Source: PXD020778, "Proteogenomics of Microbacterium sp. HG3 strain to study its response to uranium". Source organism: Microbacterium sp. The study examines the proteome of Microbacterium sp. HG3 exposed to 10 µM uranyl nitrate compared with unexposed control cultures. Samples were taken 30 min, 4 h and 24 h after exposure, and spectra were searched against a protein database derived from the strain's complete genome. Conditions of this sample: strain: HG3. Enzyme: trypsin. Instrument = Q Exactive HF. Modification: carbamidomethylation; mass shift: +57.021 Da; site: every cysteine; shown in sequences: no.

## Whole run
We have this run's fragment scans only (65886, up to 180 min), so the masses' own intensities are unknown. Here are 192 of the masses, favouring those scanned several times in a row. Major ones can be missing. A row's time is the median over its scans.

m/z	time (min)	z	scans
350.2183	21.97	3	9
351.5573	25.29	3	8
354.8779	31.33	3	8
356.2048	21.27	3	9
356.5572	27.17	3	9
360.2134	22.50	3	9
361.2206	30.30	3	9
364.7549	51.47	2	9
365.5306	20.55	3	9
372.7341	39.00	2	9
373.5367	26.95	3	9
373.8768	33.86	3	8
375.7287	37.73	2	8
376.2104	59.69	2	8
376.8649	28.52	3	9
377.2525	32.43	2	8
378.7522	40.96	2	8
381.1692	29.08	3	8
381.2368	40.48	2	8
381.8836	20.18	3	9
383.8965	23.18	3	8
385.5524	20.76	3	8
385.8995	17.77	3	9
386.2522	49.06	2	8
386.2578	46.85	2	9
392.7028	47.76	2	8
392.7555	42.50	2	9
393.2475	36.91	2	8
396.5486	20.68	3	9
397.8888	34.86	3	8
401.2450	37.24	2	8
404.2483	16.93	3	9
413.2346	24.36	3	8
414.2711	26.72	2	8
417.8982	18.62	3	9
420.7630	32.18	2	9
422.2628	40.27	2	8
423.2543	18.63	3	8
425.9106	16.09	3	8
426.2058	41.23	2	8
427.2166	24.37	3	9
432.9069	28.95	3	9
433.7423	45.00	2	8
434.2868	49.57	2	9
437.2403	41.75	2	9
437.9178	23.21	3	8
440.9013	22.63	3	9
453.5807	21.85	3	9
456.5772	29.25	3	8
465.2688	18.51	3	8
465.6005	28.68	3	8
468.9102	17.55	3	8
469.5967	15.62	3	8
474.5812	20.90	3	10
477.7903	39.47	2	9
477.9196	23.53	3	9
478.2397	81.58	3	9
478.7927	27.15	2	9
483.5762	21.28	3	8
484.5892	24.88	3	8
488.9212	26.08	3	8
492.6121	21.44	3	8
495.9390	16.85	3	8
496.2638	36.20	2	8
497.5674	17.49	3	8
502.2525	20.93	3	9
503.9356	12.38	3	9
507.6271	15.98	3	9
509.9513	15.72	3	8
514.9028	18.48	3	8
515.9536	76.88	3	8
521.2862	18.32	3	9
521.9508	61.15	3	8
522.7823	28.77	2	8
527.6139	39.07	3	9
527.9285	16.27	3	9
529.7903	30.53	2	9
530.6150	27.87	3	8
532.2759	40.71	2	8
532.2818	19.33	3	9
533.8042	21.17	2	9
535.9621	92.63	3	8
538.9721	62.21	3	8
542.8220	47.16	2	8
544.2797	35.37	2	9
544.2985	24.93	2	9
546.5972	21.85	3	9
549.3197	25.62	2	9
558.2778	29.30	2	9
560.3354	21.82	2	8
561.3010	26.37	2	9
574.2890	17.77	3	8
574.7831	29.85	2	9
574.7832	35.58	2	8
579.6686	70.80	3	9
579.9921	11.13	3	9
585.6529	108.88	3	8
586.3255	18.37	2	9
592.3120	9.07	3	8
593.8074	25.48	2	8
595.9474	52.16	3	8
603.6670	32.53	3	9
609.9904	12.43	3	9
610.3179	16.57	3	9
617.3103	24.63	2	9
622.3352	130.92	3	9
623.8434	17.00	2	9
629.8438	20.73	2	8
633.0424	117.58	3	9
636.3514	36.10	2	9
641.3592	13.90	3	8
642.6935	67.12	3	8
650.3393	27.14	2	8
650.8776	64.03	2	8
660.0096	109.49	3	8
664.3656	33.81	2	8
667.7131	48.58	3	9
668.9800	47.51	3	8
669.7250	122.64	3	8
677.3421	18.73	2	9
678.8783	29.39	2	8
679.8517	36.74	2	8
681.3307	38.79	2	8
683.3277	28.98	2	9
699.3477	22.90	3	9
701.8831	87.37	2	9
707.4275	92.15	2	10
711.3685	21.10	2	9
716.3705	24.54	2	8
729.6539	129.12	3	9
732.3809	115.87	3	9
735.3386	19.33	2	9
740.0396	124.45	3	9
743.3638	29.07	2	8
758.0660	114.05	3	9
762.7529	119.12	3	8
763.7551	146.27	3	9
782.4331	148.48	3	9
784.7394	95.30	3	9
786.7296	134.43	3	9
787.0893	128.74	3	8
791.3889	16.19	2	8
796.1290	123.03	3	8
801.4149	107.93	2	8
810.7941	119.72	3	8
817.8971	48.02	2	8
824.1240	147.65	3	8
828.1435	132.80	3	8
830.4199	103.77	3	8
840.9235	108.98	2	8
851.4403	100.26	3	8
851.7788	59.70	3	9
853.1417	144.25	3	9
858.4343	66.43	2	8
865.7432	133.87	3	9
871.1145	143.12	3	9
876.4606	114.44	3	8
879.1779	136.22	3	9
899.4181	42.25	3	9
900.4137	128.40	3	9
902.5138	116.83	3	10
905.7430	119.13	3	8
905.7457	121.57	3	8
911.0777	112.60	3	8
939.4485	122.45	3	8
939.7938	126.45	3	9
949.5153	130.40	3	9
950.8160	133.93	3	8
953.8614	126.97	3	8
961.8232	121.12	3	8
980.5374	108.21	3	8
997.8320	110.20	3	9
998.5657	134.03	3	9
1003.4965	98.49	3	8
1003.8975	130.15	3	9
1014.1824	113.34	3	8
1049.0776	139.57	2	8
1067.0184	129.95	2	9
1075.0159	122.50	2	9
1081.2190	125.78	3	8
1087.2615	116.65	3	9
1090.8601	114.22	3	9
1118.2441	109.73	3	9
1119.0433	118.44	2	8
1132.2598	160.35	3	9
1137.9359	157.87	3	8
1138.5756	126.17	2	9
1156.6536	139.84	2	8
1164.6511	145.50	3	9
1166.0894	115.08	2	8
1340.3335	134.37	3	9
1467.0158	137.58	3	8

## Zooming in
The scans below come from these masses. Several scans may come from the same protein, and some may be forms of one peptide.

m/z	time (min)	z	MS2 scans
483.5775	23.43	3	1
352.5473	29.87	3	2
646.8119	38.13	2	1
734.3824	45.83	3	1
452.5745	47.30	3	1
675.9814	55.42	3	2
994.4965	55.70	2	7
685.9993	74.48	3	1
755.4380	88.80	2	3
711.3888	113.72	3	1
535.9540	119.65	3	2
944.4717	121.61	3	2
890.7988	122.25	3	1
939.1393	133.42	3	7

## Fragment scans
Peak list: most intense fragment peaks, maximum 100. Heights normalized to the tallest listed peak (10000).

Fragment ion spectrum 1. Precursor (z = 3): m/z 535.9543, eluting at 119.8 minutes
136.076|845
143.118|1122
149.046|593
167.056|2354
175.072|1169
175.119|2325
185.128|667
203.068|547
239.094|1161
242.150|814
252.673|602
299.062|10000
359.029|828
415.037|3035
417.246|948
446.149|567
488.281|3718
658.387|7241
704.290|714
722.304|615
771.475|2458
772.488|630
What it could be: {"DSDAGYLLLGLALER": 0.99}
Protein: Beta-lactamase family protein (F6W70_00545, A0AAD3X2K9, Microbacterium maritypicum)
Explained peaks: 175.12 [y1 +R], 417.25 [y3 +LE], 488.28 [y4 +A], 658.39 [y6 +GL], 771.48 [y7 +L], 203.07 [b2 +DS], 446.15 [b5 +DAG], 722.30 [b7 +YL], 704.29 [b7-H2O], 175.07 [a2], 185.13 [internal LA], 242.15 [internal GLA], 136.08 [Imm-Y]

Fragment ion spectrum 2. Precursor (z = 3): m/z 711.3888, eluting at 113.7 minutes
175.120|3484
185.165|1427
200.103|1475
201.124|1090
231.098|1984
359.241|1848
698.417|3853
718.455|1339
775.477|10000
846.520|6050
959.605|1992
What it could be: {"QIMQGSVTEAQLAGFLVALR": 0.90}
Explained peaks: 175.12 [y1 +R], 359.24 [y3 +AL], 718.46 [y6 +FLV], 775.48 [y7 +G], 846.52 [y8 +A], 959.61 [y9 +L], 200.10 [internal AQ], 201.12 [internal VT], 231.10 [internal TE]

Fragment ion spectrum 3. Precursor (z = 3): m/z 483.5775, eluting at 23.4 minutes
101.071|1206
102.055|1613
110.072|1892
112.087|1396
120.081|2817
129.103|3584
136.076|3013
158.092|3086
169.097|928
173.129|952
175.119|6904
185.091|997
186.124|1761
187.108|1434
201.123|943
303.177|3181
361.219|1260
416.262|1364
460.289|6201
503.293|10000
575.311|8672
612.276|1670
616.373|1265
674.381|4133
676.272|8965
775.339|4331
What it could be: {"RM(ox)GADEVVDVSVR": 0.99}
Protein: L-threonine 3-dehydrogenase (F6W70_09925, A0AAD3X5K5, Microbacterium maritypicum)
Explained peaks: 175.12 [y1 +R], 361.22 [y3 +SV], 460.29 [y4 +V], 575.31 [y5 +D], 674.38 [y6 +V], 676.27 [b6], 775.34 [b7 +V], 158.09 [y1-NH3], 612.28 [b6-CH4SO], 169.10 [internal VS-H2O], 187.11 [internal VS], 102.06 [Imm-E], 112.09 [Imm-R-NH3]

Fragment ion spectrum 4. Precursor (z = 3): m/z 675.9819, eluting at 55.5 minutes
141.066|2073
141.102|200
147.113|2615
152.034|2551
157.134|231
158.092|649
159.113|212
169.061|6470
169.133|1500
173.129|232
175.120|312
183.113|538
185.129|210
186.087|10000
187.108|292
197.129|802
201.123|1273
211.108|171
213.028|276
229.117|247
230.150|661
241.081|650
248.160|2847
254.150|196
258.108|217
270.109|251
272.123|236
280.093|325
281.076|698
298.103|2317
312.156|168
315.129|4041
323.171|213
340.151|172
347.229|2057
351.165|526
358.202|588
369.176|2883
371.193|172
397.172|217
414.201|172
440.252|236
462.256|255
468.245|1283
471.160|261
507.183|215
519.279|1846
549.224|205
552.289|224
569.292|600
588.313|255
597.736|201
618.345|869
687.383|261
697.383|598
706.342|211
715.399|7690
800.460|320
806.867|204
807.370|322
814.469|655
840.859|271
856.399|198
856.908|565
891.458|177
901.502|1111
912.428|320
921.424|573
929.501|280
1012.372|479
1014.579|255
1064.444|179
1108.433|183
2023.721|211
What it could be: {"GQEVSDTGEAISVPVGDVTK + a calcium ion in place of two protons (+37.947 Da) (site open)": 0.90}
Explained peaks: 147.11 [y1 +K], 248.16 [y2 +T], 347.23 [y3 +V], 462.26 [y4 +D], 519.28 [y5 +G], 618.35 [y6 +V], 715.40 [y7 +P], 358.20 [y7^2], 814.47 [y8 +V], 901.50 [y9 +S], 1014.58 [y10 +I], 806.87 [y16^2], 856.40 [y17^2 +V], 186.09 [b2 +GQ], 315.13 [b3 +E], 414.20 [b4 +V], 230.15 [y2-H2O], 697.38 [y7-H2O], 912.43 [y18-NH3^2], 169.06 [b2-NH3], 298.10 [b3-NH3], 397.17 [b4-NH3], 158.09 [a2], 157.13 [internal AI-CO], 159.11 [internal VS-CO], 169.13 [internal VP-CO], 173.13 [internal IS-CO], 183.11 [internal IS-H2O], 185.13 [internal AI], 187.11 [internal VS], 197.13 [internal VP], 201.12 [internal IS], 211.11 [internal EV-H2O], 229.12 [internal EV], 254.15 [internal PVG], 258.11 [internal QE], 272.12 [internal VGD], 369.18 [internal PVGD], 371.19 [internal GEAI], 468.25 [internal PVGDV], 569.29 [internal PVGDVT], 807.37 [y16^2 13C]

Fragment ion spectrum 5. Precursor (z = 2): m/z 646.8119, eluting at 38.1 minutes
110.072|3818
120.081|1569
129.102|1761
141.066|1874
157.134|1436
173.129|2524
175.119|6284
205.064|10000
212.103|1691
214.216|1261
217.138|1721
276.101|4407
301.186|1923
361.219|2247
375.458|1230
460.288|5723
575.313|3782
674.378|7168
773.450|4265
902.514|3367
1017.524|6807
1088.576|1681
Against scan 3, the neutral mass is about 156.10 Da lighter. Shared peaks include that scan's y1, y3, y4, y5 and y6.
What it could be: {"M(ox)GADEVVDVSVR": 0.99}
Protein: L-threonine 3-dehydrogenase (F6W70_09925, A0AAD3X5K5, Microbacterium maritypicum)
Explained peaks: 175.12 [y1 +R], 361.22 [y3 +SV], 460.29 [y4 +V], 575.31 [y5 +D], 674.38 [y6 +V], 773.45 [y7 +V], 1017.52 [y9 +DE], 205.06 [b2 +M(ox)G], 276.10 [b3 +A], 141.07 [b2-CH4SO], 212.10 [b3-CH4SO]

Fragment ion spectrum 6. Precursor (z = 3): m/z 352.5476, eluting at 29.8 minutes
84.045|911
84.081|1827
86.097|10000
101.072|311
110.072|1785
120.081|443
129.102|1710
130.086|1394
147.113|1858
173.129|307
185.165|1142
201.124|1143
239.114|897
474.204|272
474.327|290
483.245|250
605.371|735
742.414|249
What it could be: {"LVTHMLTIK": 0.99}
Protein: L-threonine 3-dehydrogenase (F6W70_09925, A0AAD3X5K5, Microbacterium maritypicum)
Explained peaks: 147.11 [y1 +K], 474.33 [y4 +LTI], 605.37 [y5 +M], 742.41 [y6 +H], 129.10 [y1-H2O], 130.09 [y1-NH3], 185.17 [a2], 173.13 [internal VT-CO], 201.12 [internal VT], 239.11 [internal TH], 84.08 [Imm-K-NH3], 86.10 [Imm-L/I], 110.07 [Imm-H]

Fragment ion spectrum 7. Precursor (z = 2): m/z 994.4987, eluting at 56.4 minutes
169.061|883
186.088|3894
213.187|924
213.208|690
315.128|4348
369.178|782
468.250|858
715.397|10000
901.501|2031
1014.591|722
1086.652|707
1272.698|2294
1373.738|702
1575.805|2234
Compared with scan 4, the neutral mass is about 37.94 Da lighter. Recurring here: scan 4's b2, b3, y7, y9 and y10.
What it could be: {"GQEVSDTGEAISVPVGDVTK": 0.90}
Explained peaks: 715.40 [y7], 901.50 [y9 +SV], 1014.59 [y10 +I], 186.09 [b2 +GQ], 315.13 [b3 +E], 169.06 [b2-NH3], 369.18 [internal PVGD], 468.25 [internal PVGDV]

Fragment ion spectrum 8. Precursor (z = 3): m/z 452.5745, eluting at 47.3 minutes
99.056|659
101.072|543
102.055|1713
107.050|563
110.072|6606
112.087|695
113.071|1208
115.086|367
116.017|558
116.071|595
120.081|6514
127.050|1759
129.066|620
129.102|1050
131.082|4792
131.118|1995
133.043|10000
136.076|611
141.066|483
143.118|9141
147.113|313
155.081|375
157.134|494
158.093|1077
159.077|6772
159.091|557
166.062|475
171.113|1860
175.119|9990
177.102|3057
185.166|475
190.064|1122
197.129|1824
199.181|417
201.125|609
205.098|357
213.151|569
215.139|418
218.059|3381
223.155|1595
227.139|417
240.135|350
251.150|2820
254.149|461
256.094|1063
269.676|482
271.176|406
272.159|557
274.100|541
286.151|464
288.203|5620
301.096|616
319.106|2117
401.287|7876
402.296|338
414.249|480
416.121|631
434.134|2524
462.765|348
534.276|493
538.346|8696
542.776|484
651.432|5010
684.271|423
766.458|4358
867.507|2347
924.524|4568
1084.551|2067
What it could be: {"TGICGTDLHILR": 0.99}
Protein: L-threonine 3-dehydrogenase (F6W70_09925, A0AAD3X5K5, Microbacterium maritypicum)
Explained peaks: 175.12 [y1 +R], 288.20 [y2 +L], 401.29 [y3 +I], 538.35 [y4 +H], 269.68 [y4^2], 651.43 [y5 +L], 766.46 [y6 +D], 867.51 [y7 +T], 924.52 [y8 +G], 462.77 [y8^2], 1084.55 [y9 +C], 542.78 [y9^2], 159.08 [b2 +TG], 272.16 [b3 +I], 158.09 [y1-NH3], 271.18 [y2-NH3], 534.28 [y9-NH3^2], 141.07 [b2-H2O], 254.15 [b3-H2O], 131.08 [a2], 143.12 [internal GI-CO], 171.11 [internal GI], 190.06 [internal CG-CO], 218.06 [internal CG], 223.16 [internal LH-CO], 251.15 [internal LH], 301.10 [internal CGT-H2O], 319.11 [internal CGT], 434.13 [internal CGTD], 110.07 [Imm-H], 112.09 [Imm-R-NH3], 133.04 [Imm-C(cam)]

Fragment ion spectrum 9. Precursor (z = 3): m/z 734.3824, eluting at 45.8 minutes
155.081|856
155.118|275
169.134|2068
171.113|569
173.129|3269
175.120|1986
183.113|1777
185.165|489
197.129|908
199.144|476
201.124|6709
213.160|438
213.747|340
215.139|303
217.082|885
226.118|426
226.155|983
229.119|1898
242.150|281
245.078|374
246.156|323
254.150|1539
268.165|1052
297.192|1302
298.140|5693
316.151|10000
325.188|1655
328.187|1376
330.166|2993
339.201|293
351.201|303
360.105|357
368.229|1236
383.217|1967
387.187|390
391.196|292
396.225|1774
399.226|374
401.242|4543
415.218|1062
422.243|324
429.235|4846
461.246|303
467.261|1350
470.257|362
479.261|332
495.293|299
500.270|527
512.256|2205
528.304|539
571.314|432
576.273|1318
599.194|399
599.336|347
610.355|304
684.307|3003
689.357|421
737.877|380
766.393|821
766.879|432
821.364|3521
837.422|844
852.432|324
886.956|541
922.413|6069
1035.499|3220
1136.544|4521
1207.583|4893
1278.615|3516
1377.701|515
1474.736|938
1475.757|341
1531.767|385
What it could be: {"VTDIVAAGPVAATLTHGDEHAR": 0.99}
Explained peaks: 175.12 [y1 +R], 246.16 [y2 +A], 383.22 [y3 +H], 512.26 [y4 +E], 684.31 [y6 +GD], 821.36 [y7 +H], 922.41 [y8 +T], 1035.50 [y9 +L], 1136.54 [y10 +T], 1207.58 [y11 +A], 1278.62 [y12 +A], 1377.70 [y13 +V], 689.36 [y13^2], 1474.74 [y14 +P], 737.88 [y14^2], 1531.77 [y15 +G], 766.39 [y15^2], 837.42 [y17^2 +AA], 886.96 [y18^2 +V], 201.12 [b2 +VT], 316.15 [b3 +D], 429.24 [b4 +I], 528.30 [b5 +V], 599.34 [b6 +A], 183.11 [b2-H2O], 298.14 [b3-H2O], 173.13 [a2], 401.24 [a4], 155.08 [internal GP], 169.13 [internal PV-CO], 171.11 [internal VA], 185.17 [internal IV-CO], 197.13 [internal PV], 213.16 [internal IV], 215.14 [internal TL], 217.08 [internal TD], 226.12 [internal AGP], 229.12 [internal DI], 242.15 [internal VAA], 245.08 [internal DE], 254.15 [internal GPV], 268.17 [internal PVA], 325.19 [internal AGPV], 328.19 [internal DIV], 330.17 [internal TDI], 339.20 [internal PVAA], 399.23 [internal DIVA]

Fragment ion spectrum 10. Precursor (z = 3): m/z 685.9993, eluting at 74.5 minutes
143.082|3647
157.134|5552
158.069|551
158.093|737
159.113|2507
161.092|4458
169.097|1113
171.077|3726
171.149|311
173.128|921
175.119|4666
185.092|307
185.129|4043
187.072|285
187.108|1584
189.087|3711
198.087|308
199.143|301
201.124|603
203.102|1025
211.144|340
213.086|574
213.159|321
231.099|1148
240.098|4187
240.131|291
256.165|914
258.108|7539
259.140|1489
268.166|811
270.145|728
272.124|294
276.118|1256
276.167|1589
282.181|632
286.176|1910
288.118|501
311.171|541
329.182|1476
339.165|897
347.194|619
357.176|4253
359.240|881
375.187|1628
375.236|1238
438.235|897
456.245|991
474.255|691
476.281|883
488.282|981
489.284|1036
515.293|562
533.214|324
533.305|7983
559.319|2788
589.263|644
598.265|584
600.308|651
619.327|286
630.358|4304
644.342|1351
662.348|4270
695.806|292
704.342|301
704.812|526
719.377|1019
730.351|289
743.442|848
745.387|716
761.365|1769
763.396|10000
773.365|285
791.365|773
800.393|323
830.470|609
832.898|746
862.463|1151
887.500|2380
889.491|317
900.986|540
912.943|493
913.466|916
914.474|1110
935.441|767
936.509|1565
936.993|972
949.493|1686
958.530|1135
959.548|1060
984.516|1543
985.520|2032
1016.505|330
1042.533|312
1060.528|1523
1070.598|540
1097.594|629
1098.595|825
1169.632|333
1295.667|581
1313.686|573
What it could be: {"EGGAELSTDMSFRIADVTR selected as M+1": 0.35, "something else": 0.65}
Protein: Beta-lactamase family protein (F6W70_00545, A0AAD3X2K9, Microbacterium maritypicum), if the peptide is right
Explained peaks: 175.12 [y1 +R], 276.17 [y2 +T], 375.24 [y3 +V], 489.28 [y8^2], 187.07 [b2 +EG], 158.09 [y1-NH3], 259.14 [y2-NH3], 329.18 [y6-NH3^2], 959.55 [y8-H2O]

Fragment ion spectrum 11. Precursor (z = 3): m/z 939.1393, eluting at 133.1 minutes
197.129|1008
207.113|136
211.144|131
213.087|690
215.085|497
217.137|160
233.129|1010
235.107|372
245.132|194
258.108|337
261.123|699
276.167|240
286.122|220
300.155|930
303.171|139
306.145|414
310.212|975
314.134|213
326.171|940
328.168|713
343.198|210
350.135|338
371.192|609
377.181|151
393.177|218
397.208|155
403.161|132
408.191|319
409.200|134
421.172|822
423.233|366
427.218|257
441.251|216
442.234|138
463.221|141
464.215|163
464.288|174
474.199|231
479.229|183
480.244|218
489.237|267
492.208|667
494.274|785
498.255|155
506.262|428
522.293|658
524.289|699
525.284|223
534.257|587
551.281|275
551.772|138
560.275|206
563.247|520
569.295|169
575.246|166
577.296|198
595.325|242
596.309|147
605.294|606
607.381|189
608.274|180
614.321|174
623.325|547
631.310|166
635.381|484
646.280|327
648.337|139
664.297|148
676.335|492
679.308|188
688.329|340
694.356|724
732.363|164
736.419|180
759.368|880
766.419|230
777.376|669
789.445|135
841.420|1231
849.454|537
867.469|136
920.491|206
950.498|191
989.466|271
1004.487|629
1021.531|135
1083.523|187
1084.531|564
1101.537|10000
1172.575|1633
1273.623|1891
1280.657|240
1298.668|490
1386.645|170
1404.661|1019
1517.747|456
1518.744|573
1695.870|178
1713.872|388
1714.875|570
What it could be: {"IADAYAATPDLPVLMTAPYFAEAFTR": 0.99}
Explained peaks: 276.17 [y2 +TR], 423.23 [y3 +F], 494.27 [y4 +A], 623.33 [y5 +E], 694.36 [y6 +A], 841.42 [y7 +F], 1004.49 [y8 +Y], 1101.54 [y9 +P], 551.28 [y9^2], 1172.58 [y10 +A], 1273.62 [y11 +T], 1404.66 [y12 +M], 1517.75 [y13 +L], 759.37 [y13^2], 1713.87 [y15 +PV], 300.16 [b3 +IAD], 371.19 [b4 +A], 534.26 [b5 +Y], 605.29 [b6 +A], 676.34 [b7 +A], 777.38 [b8 +T], 989.47 [b10 +PD], 1298.67 [b13 +LPV], 1714.88 [b17], 1083.52 [y9-H2O], 1386.65 [y12-H2O], 1695.87 [y15-H2O], 1084.53 [b11-H2O], 1280.66 [b13-H2O], 343.20 [a4], 506.26 [a5], 577.30 [a6], 648.34 [a7], 197.13 [internal PV], 207.11 [internal AY-CO], 211.14 [internal LP], 213.09 [internal PD], 217.14 [internal LM-CO], 233.13 [internal PY-CO], 235.11 [internal AY], 245.13 [internal LM], 258.11 [internal ADA], 261.12 [internal PY], 306.15 [internal AYA], 310.21 [internal LPV], 314.13 [internal TPD], 326.17 [internal PDL], 350.14 [internal DAY], 377.18 [internal AYAA], 408.19 [internal PYF], 421.17 [internal ADAY], 427.22 [internal TPDL], 441.25 [internal PVLM], 479.23 [internal APYF], 522.29 [internal PDLPV], 608.27 [internal PYFAE], 635.38 [internal PDLPVL], 679.31 [internal PYFAEA], 1518.74 [y13 13C]

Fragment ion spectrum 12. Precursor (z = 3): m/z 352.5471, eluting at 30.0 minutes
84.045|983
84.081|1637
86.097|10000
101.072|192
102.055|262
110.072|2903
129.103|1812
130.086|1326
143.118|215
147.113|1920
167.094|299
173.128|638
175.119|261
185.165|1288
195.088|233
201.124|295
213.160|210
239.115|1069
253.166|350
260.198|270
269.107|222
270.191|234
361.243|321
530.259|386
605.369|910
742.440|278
What it could be: {"LVTHMLTIK": 0.99}
Protein: L-threonine 3-dehydrogenase (F6W70_09925, A0AAD3X5K5, Microbacterium maritypicum)
Explained peaks: 147.11 [y1 +K], 260.20 [y2 +I], 361.24 [y3 +T], 605.37 [y5 +ML], 213.16 [b2 +LV], 129.10 [y1-H2O], 130.09 [y1-NH3], 185.17 [a2], 173.13 [internal VT-CO], 201.12 [internal VT], 239.12 [internal TH], 269.11 [internal HM], 84.08 [Imm-K-NH3], 86.10 [Imm-L/I], 110.07 [Imm-H]

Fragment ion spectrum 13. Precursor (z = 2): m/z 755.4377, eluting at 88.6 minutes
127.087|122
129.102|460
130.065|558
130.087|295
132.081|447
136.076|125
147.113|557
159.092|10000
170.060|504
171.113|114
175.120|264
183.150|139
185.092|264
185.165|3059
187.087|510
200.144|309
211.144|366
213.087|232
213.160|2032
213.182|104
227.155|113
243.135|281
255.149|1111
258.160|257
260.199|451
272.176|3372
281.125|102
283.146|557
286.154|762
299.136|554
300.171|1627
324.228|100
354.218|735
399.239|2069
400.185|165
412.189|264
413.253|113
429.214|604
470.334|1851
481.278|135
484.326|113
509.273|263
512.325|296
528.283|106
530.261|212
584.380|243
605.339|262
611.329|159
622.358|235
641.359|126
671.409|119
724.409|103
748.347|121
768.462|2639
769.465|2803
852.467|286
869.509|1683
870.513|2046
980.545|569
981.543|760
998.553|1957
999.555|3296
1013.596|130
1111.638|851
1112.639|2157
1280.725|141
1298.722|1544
What it could be: {"IVWLETPSNPLLK": 0.99}
Explained peaks: 147.11 [y1 +K], 260.20 [y2 +L], 470.33 [y4 +PL], 584.38 [y5 +N], 671.41 [y6 +S], 768.46 [y7 +P], 869.51 [y8 +T], 998.55 [y9 +E], 1111.64 [y10 +L], 213.16 [b2 +IV], 399.24 [b3 +W], 512.33 [b4 +L], 129.10 [y1-H2O], 130.09 [y1-NH3], 980.55 [y9-H2O], 724.41 [b6-H2O], 185.17 [a2], 484.33 [a4], 183.15 [internal PL-CO], 185.09 [internal PS], 211.14 [internal PL], 243.14 [internal LE], 258.16 [internal VW-CO], 272.18 [internal WL-CO], 281.13 [internal PSN-H2O], 286.15 [internal VW], 299.14 [internal PSN], 300.17 [internal WL], 324.23 [internal PLL], 400.19 [internal TPSN], 429.21 [internal WLE], 509.27 [internal PSNPL], 528.28 [internal VWLE], 530.26 [internal WLET], 622.36 [internal PSNPLL], 159.09 [Imm-W]

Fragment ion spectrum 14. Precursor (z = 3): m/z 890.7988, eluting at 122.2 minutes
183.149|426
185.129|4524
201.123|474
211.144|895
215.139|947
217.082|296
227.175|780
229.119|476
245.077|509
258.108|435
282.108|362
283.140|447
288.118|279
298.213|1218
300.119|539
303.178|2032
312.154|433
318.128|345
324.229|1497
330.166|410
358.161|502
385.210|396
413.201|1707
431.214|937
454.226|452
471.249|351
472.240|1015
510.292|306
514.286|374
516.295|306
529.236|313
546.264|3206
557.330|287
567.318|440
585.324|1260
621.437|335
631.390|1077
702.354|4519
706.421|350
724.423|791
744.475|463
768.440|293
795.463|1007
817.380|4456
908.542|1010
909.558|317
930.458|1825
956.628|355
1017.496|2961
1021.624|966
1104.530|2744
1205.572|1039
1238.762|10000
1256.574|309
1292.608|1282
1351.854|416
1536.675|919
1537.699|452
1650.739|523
What it could be: {"ALLTDAPILLLDESTSSLDGVNEQR": 0.99}
Protein: ABC transporter ATP-binding protein (PWF71_11695, A0AAJ5V975, Microbacterium maritypicum)
Explained peaks: 303.18 [y2 +QR], 546.26 [y4 +NE], 702.35 [y6 +GV], 817.38 [y7 +D], 930.46 [y8 +L], 1017.50 [y9 +S], 1104.53 [y10 +S], 1205.57 [y11 +T], 1292.61 [y12 +S], 1536.68 [y14 +DE], 185.13 [b2 +AL], 298.21 [b3 +L], 514.29 [b5 +TD], 585.32 [b6 +A], 795.46 [b8 +PI], 908.54 [b9 +L], 1021.62 [b10 +L], 529.24 [y4-NH3], 567.32 [b6-H2O], 557.33 [a6], 183.15 [internal PI-CO], 201.12 [internal SL], 211.14 [internal PI], 215.14 [internal LT], 217.08 [internal TD], 227.18 [internal LL], 229.12 [internal LD], 245.08 [internal DE], 258.11 [internal EQ], 288.12 [internal TDA], 312.15 [internal LTD-H2O], 324.23 [internal PIL], 330.17 [internal LTD], 358.16 [internal LDE], 385.21 [internal LDGV]
Probable co-eluting peptide: ETSLLPGQLVLPLFVR/2 at m/z 891.53, with 318.13 [b3], 431.21 [b4], 631.39 [y5], 744.48 [y6], 956.63 [y8], 1238.76 [y11], 1351.85 [y12]

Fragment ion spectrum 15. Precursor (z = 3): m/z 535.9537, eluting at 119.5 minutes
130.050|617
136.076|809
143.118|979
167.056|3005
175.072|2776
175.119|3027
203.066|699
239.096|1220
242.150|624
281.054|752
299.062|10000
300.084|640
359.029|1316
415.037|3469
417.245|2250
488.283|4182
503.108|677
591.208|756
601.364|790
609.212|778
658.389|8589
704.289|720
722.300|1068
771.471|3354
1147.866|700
The same precursor as scan 1 and at about the same time. The peaks in common include scan 1's b2, b7, y1, y3, y4, y6 and y7.
What it could be: {"DSDAGYLLLGLALER": 0.99}
Protein: Beta-lactamase family protein (F6W70_00545, A0AAD3X2K9, Microbacterium maritypicum)
Explained peaks: 175.12 [y1 +R], 417.25 [y3 +LE], 488.28 [y4 +A], 601.36 [y5 +L], 658.39 [y6 +G], 771.47 [y7 +L], 203.07 [b2 +DS], 609.21 [b6], 722.30 [b7 +L], 300.08 [b3-H2O], 591.21 [b6-H2O], 704.29 [b7-H2O], 175.07 [a2], 242.15 [internal GLA], 136.08 [Imm-Y]

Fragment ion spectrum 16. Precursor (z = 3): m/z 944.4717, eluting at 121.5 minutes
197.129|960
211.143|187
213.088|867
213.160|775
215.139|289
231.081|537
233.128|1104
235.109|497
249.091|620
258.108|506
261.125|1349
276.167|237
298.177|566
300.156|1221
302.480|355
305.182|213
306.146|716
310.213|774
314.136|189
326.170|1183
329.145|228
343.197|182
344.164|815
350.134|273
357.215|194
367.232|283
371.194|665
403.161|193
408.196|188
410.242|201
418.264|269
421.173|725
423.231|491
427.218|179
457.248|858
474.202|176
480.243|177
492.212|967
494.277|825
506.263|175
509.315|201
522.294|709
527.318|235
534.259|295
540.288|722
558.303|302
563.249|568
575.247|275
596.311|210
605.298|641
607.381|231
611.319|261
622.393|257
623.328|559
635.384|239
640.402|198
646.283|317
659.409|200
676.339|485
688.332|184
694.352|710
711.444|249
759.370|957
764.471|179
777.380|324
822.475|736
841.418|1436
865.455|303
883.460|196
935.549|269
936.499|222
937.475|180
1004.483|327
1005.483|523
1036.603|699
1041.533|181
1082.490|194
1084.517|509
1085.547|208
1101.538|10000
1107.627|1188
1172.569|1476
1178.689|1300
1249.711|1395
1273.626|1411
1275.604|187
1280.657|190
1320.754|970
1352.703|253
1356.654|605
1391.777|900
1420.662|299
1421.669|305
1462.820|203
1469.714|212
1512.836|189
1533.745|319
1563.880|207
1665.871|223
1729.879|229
Relative to scan 11, this peptide measures about 16.00 Da heavier. The peaks in common include scan 11's y3, y4, y6, y7, y8, y9, y10 and y11. Shifted by that mass: that scan's y12 to 1420.66, y13 to 1533.75, y15 to 1729.88.
What it could be: {"IADAYAATPDLPVLM(ox)TAPYFAEAFTR": 0.99}
Explained peaks: 276.17 [y2 +TR], 423.23 [y3 +F], 494.28 [y4 +A], 694.35 [y6 +AE], 841.42 [y7 +F], 1004.48 [y8 +Y], 1101.54 [y9 +P], 1172.57 [y10 +A], 1273.63 [y11 +T], 1420.66 [y12 +M(ox)], 1533.75 [y13 +L], 1729.88 [y15 +PV], 300.16 [b3 +IAD], 371.19 [b4 +A], 534.26 [b5 +Y], 605.30 [b6 +A], 676.34 [b7 +A], 777.38 [b8 +T], 1356.65 [y12-CH4SO], 1665.87 [y15-CH4SO], 759.37 [b8-H2O], 1280.66 [b13-H2O], 343.20 [a4], 506.26 [a5], 258.11 [internal ADA], 306.15 [internal AYA], 310.21 [internal LPV], 314.14 [internal TPD], 326.17 [internal PDL], 350.13 [internal DAY], 408.20 [internal PYF], 421.17 [internal ADAY], 427.22 [internal TPDL], 457.25 [internal PVLM(ox)], 522.29 [internal PDLPV], 1421.67 [y12 13C]

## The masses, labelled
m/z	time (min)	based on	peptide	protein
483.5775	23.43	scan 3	RM(ox)GADEVVDVSVR	L-threonine 3-dehydrogenase (A0AAD3X5K5)
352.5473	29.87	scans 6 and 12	LVTHMLTIK	L-threonine 3-dehydrogenase (A0AAD3X5K5)
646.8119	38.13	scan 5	M(ox)GADEVVDVSVR	L-threonine 3-dehydrogenase (A0AAD3X5K5)
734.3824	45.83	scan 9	VTDIVAAGPVAATLTHGDEHAR	-
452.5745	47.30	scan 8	TGICGTDLHILR	L-threonine 3-dehydrogenase (A0AAD3X5K5)
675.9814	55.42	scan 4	GQEVSDTGEAISVPVGDVTK + a calcium ion in place of two protons (+37.947 Da) (site open)	-
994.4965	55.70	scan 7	GQEVSDTGEAISVPVGDVTK	-
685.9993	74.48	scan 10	EGGAELSTDMSFRIADVTR selected as M+1 (only a guess)	Beta-lactamase family protein (A0AAD3X2K9), if the peptide is right
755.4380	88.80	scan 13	IVWLETPSNPLLK	-
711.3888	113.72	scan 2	QIMQGSVTEAQLAGFLVALR	-
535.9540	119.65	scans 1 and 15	DSDAGYLLLGLALER	Beta-lactamase family protein (A0AAD3X2K9)
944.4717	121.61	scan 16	IADAYAATPDLPVLM(ox)TAPYFAEAFTR	-
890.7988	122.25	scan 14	ALLTDAPILLLDESTSSLDGVNEQR	ABC transporter ATP-binding protein (A0AAJ5V975)
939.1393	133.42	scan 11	IADAYAATPDLPVLMTAPYFAEAFTR	-

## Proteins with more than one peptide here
- Scans 3, 5, 6, 8 and 12: 4 peptides of L-threonine 3-dehydrogenase (F6W70_09925, A0AAD3X5K5, Microbacterium maritypicum). These scans cover residues 35-46, 206-218 and 276-284 of its 347 residues.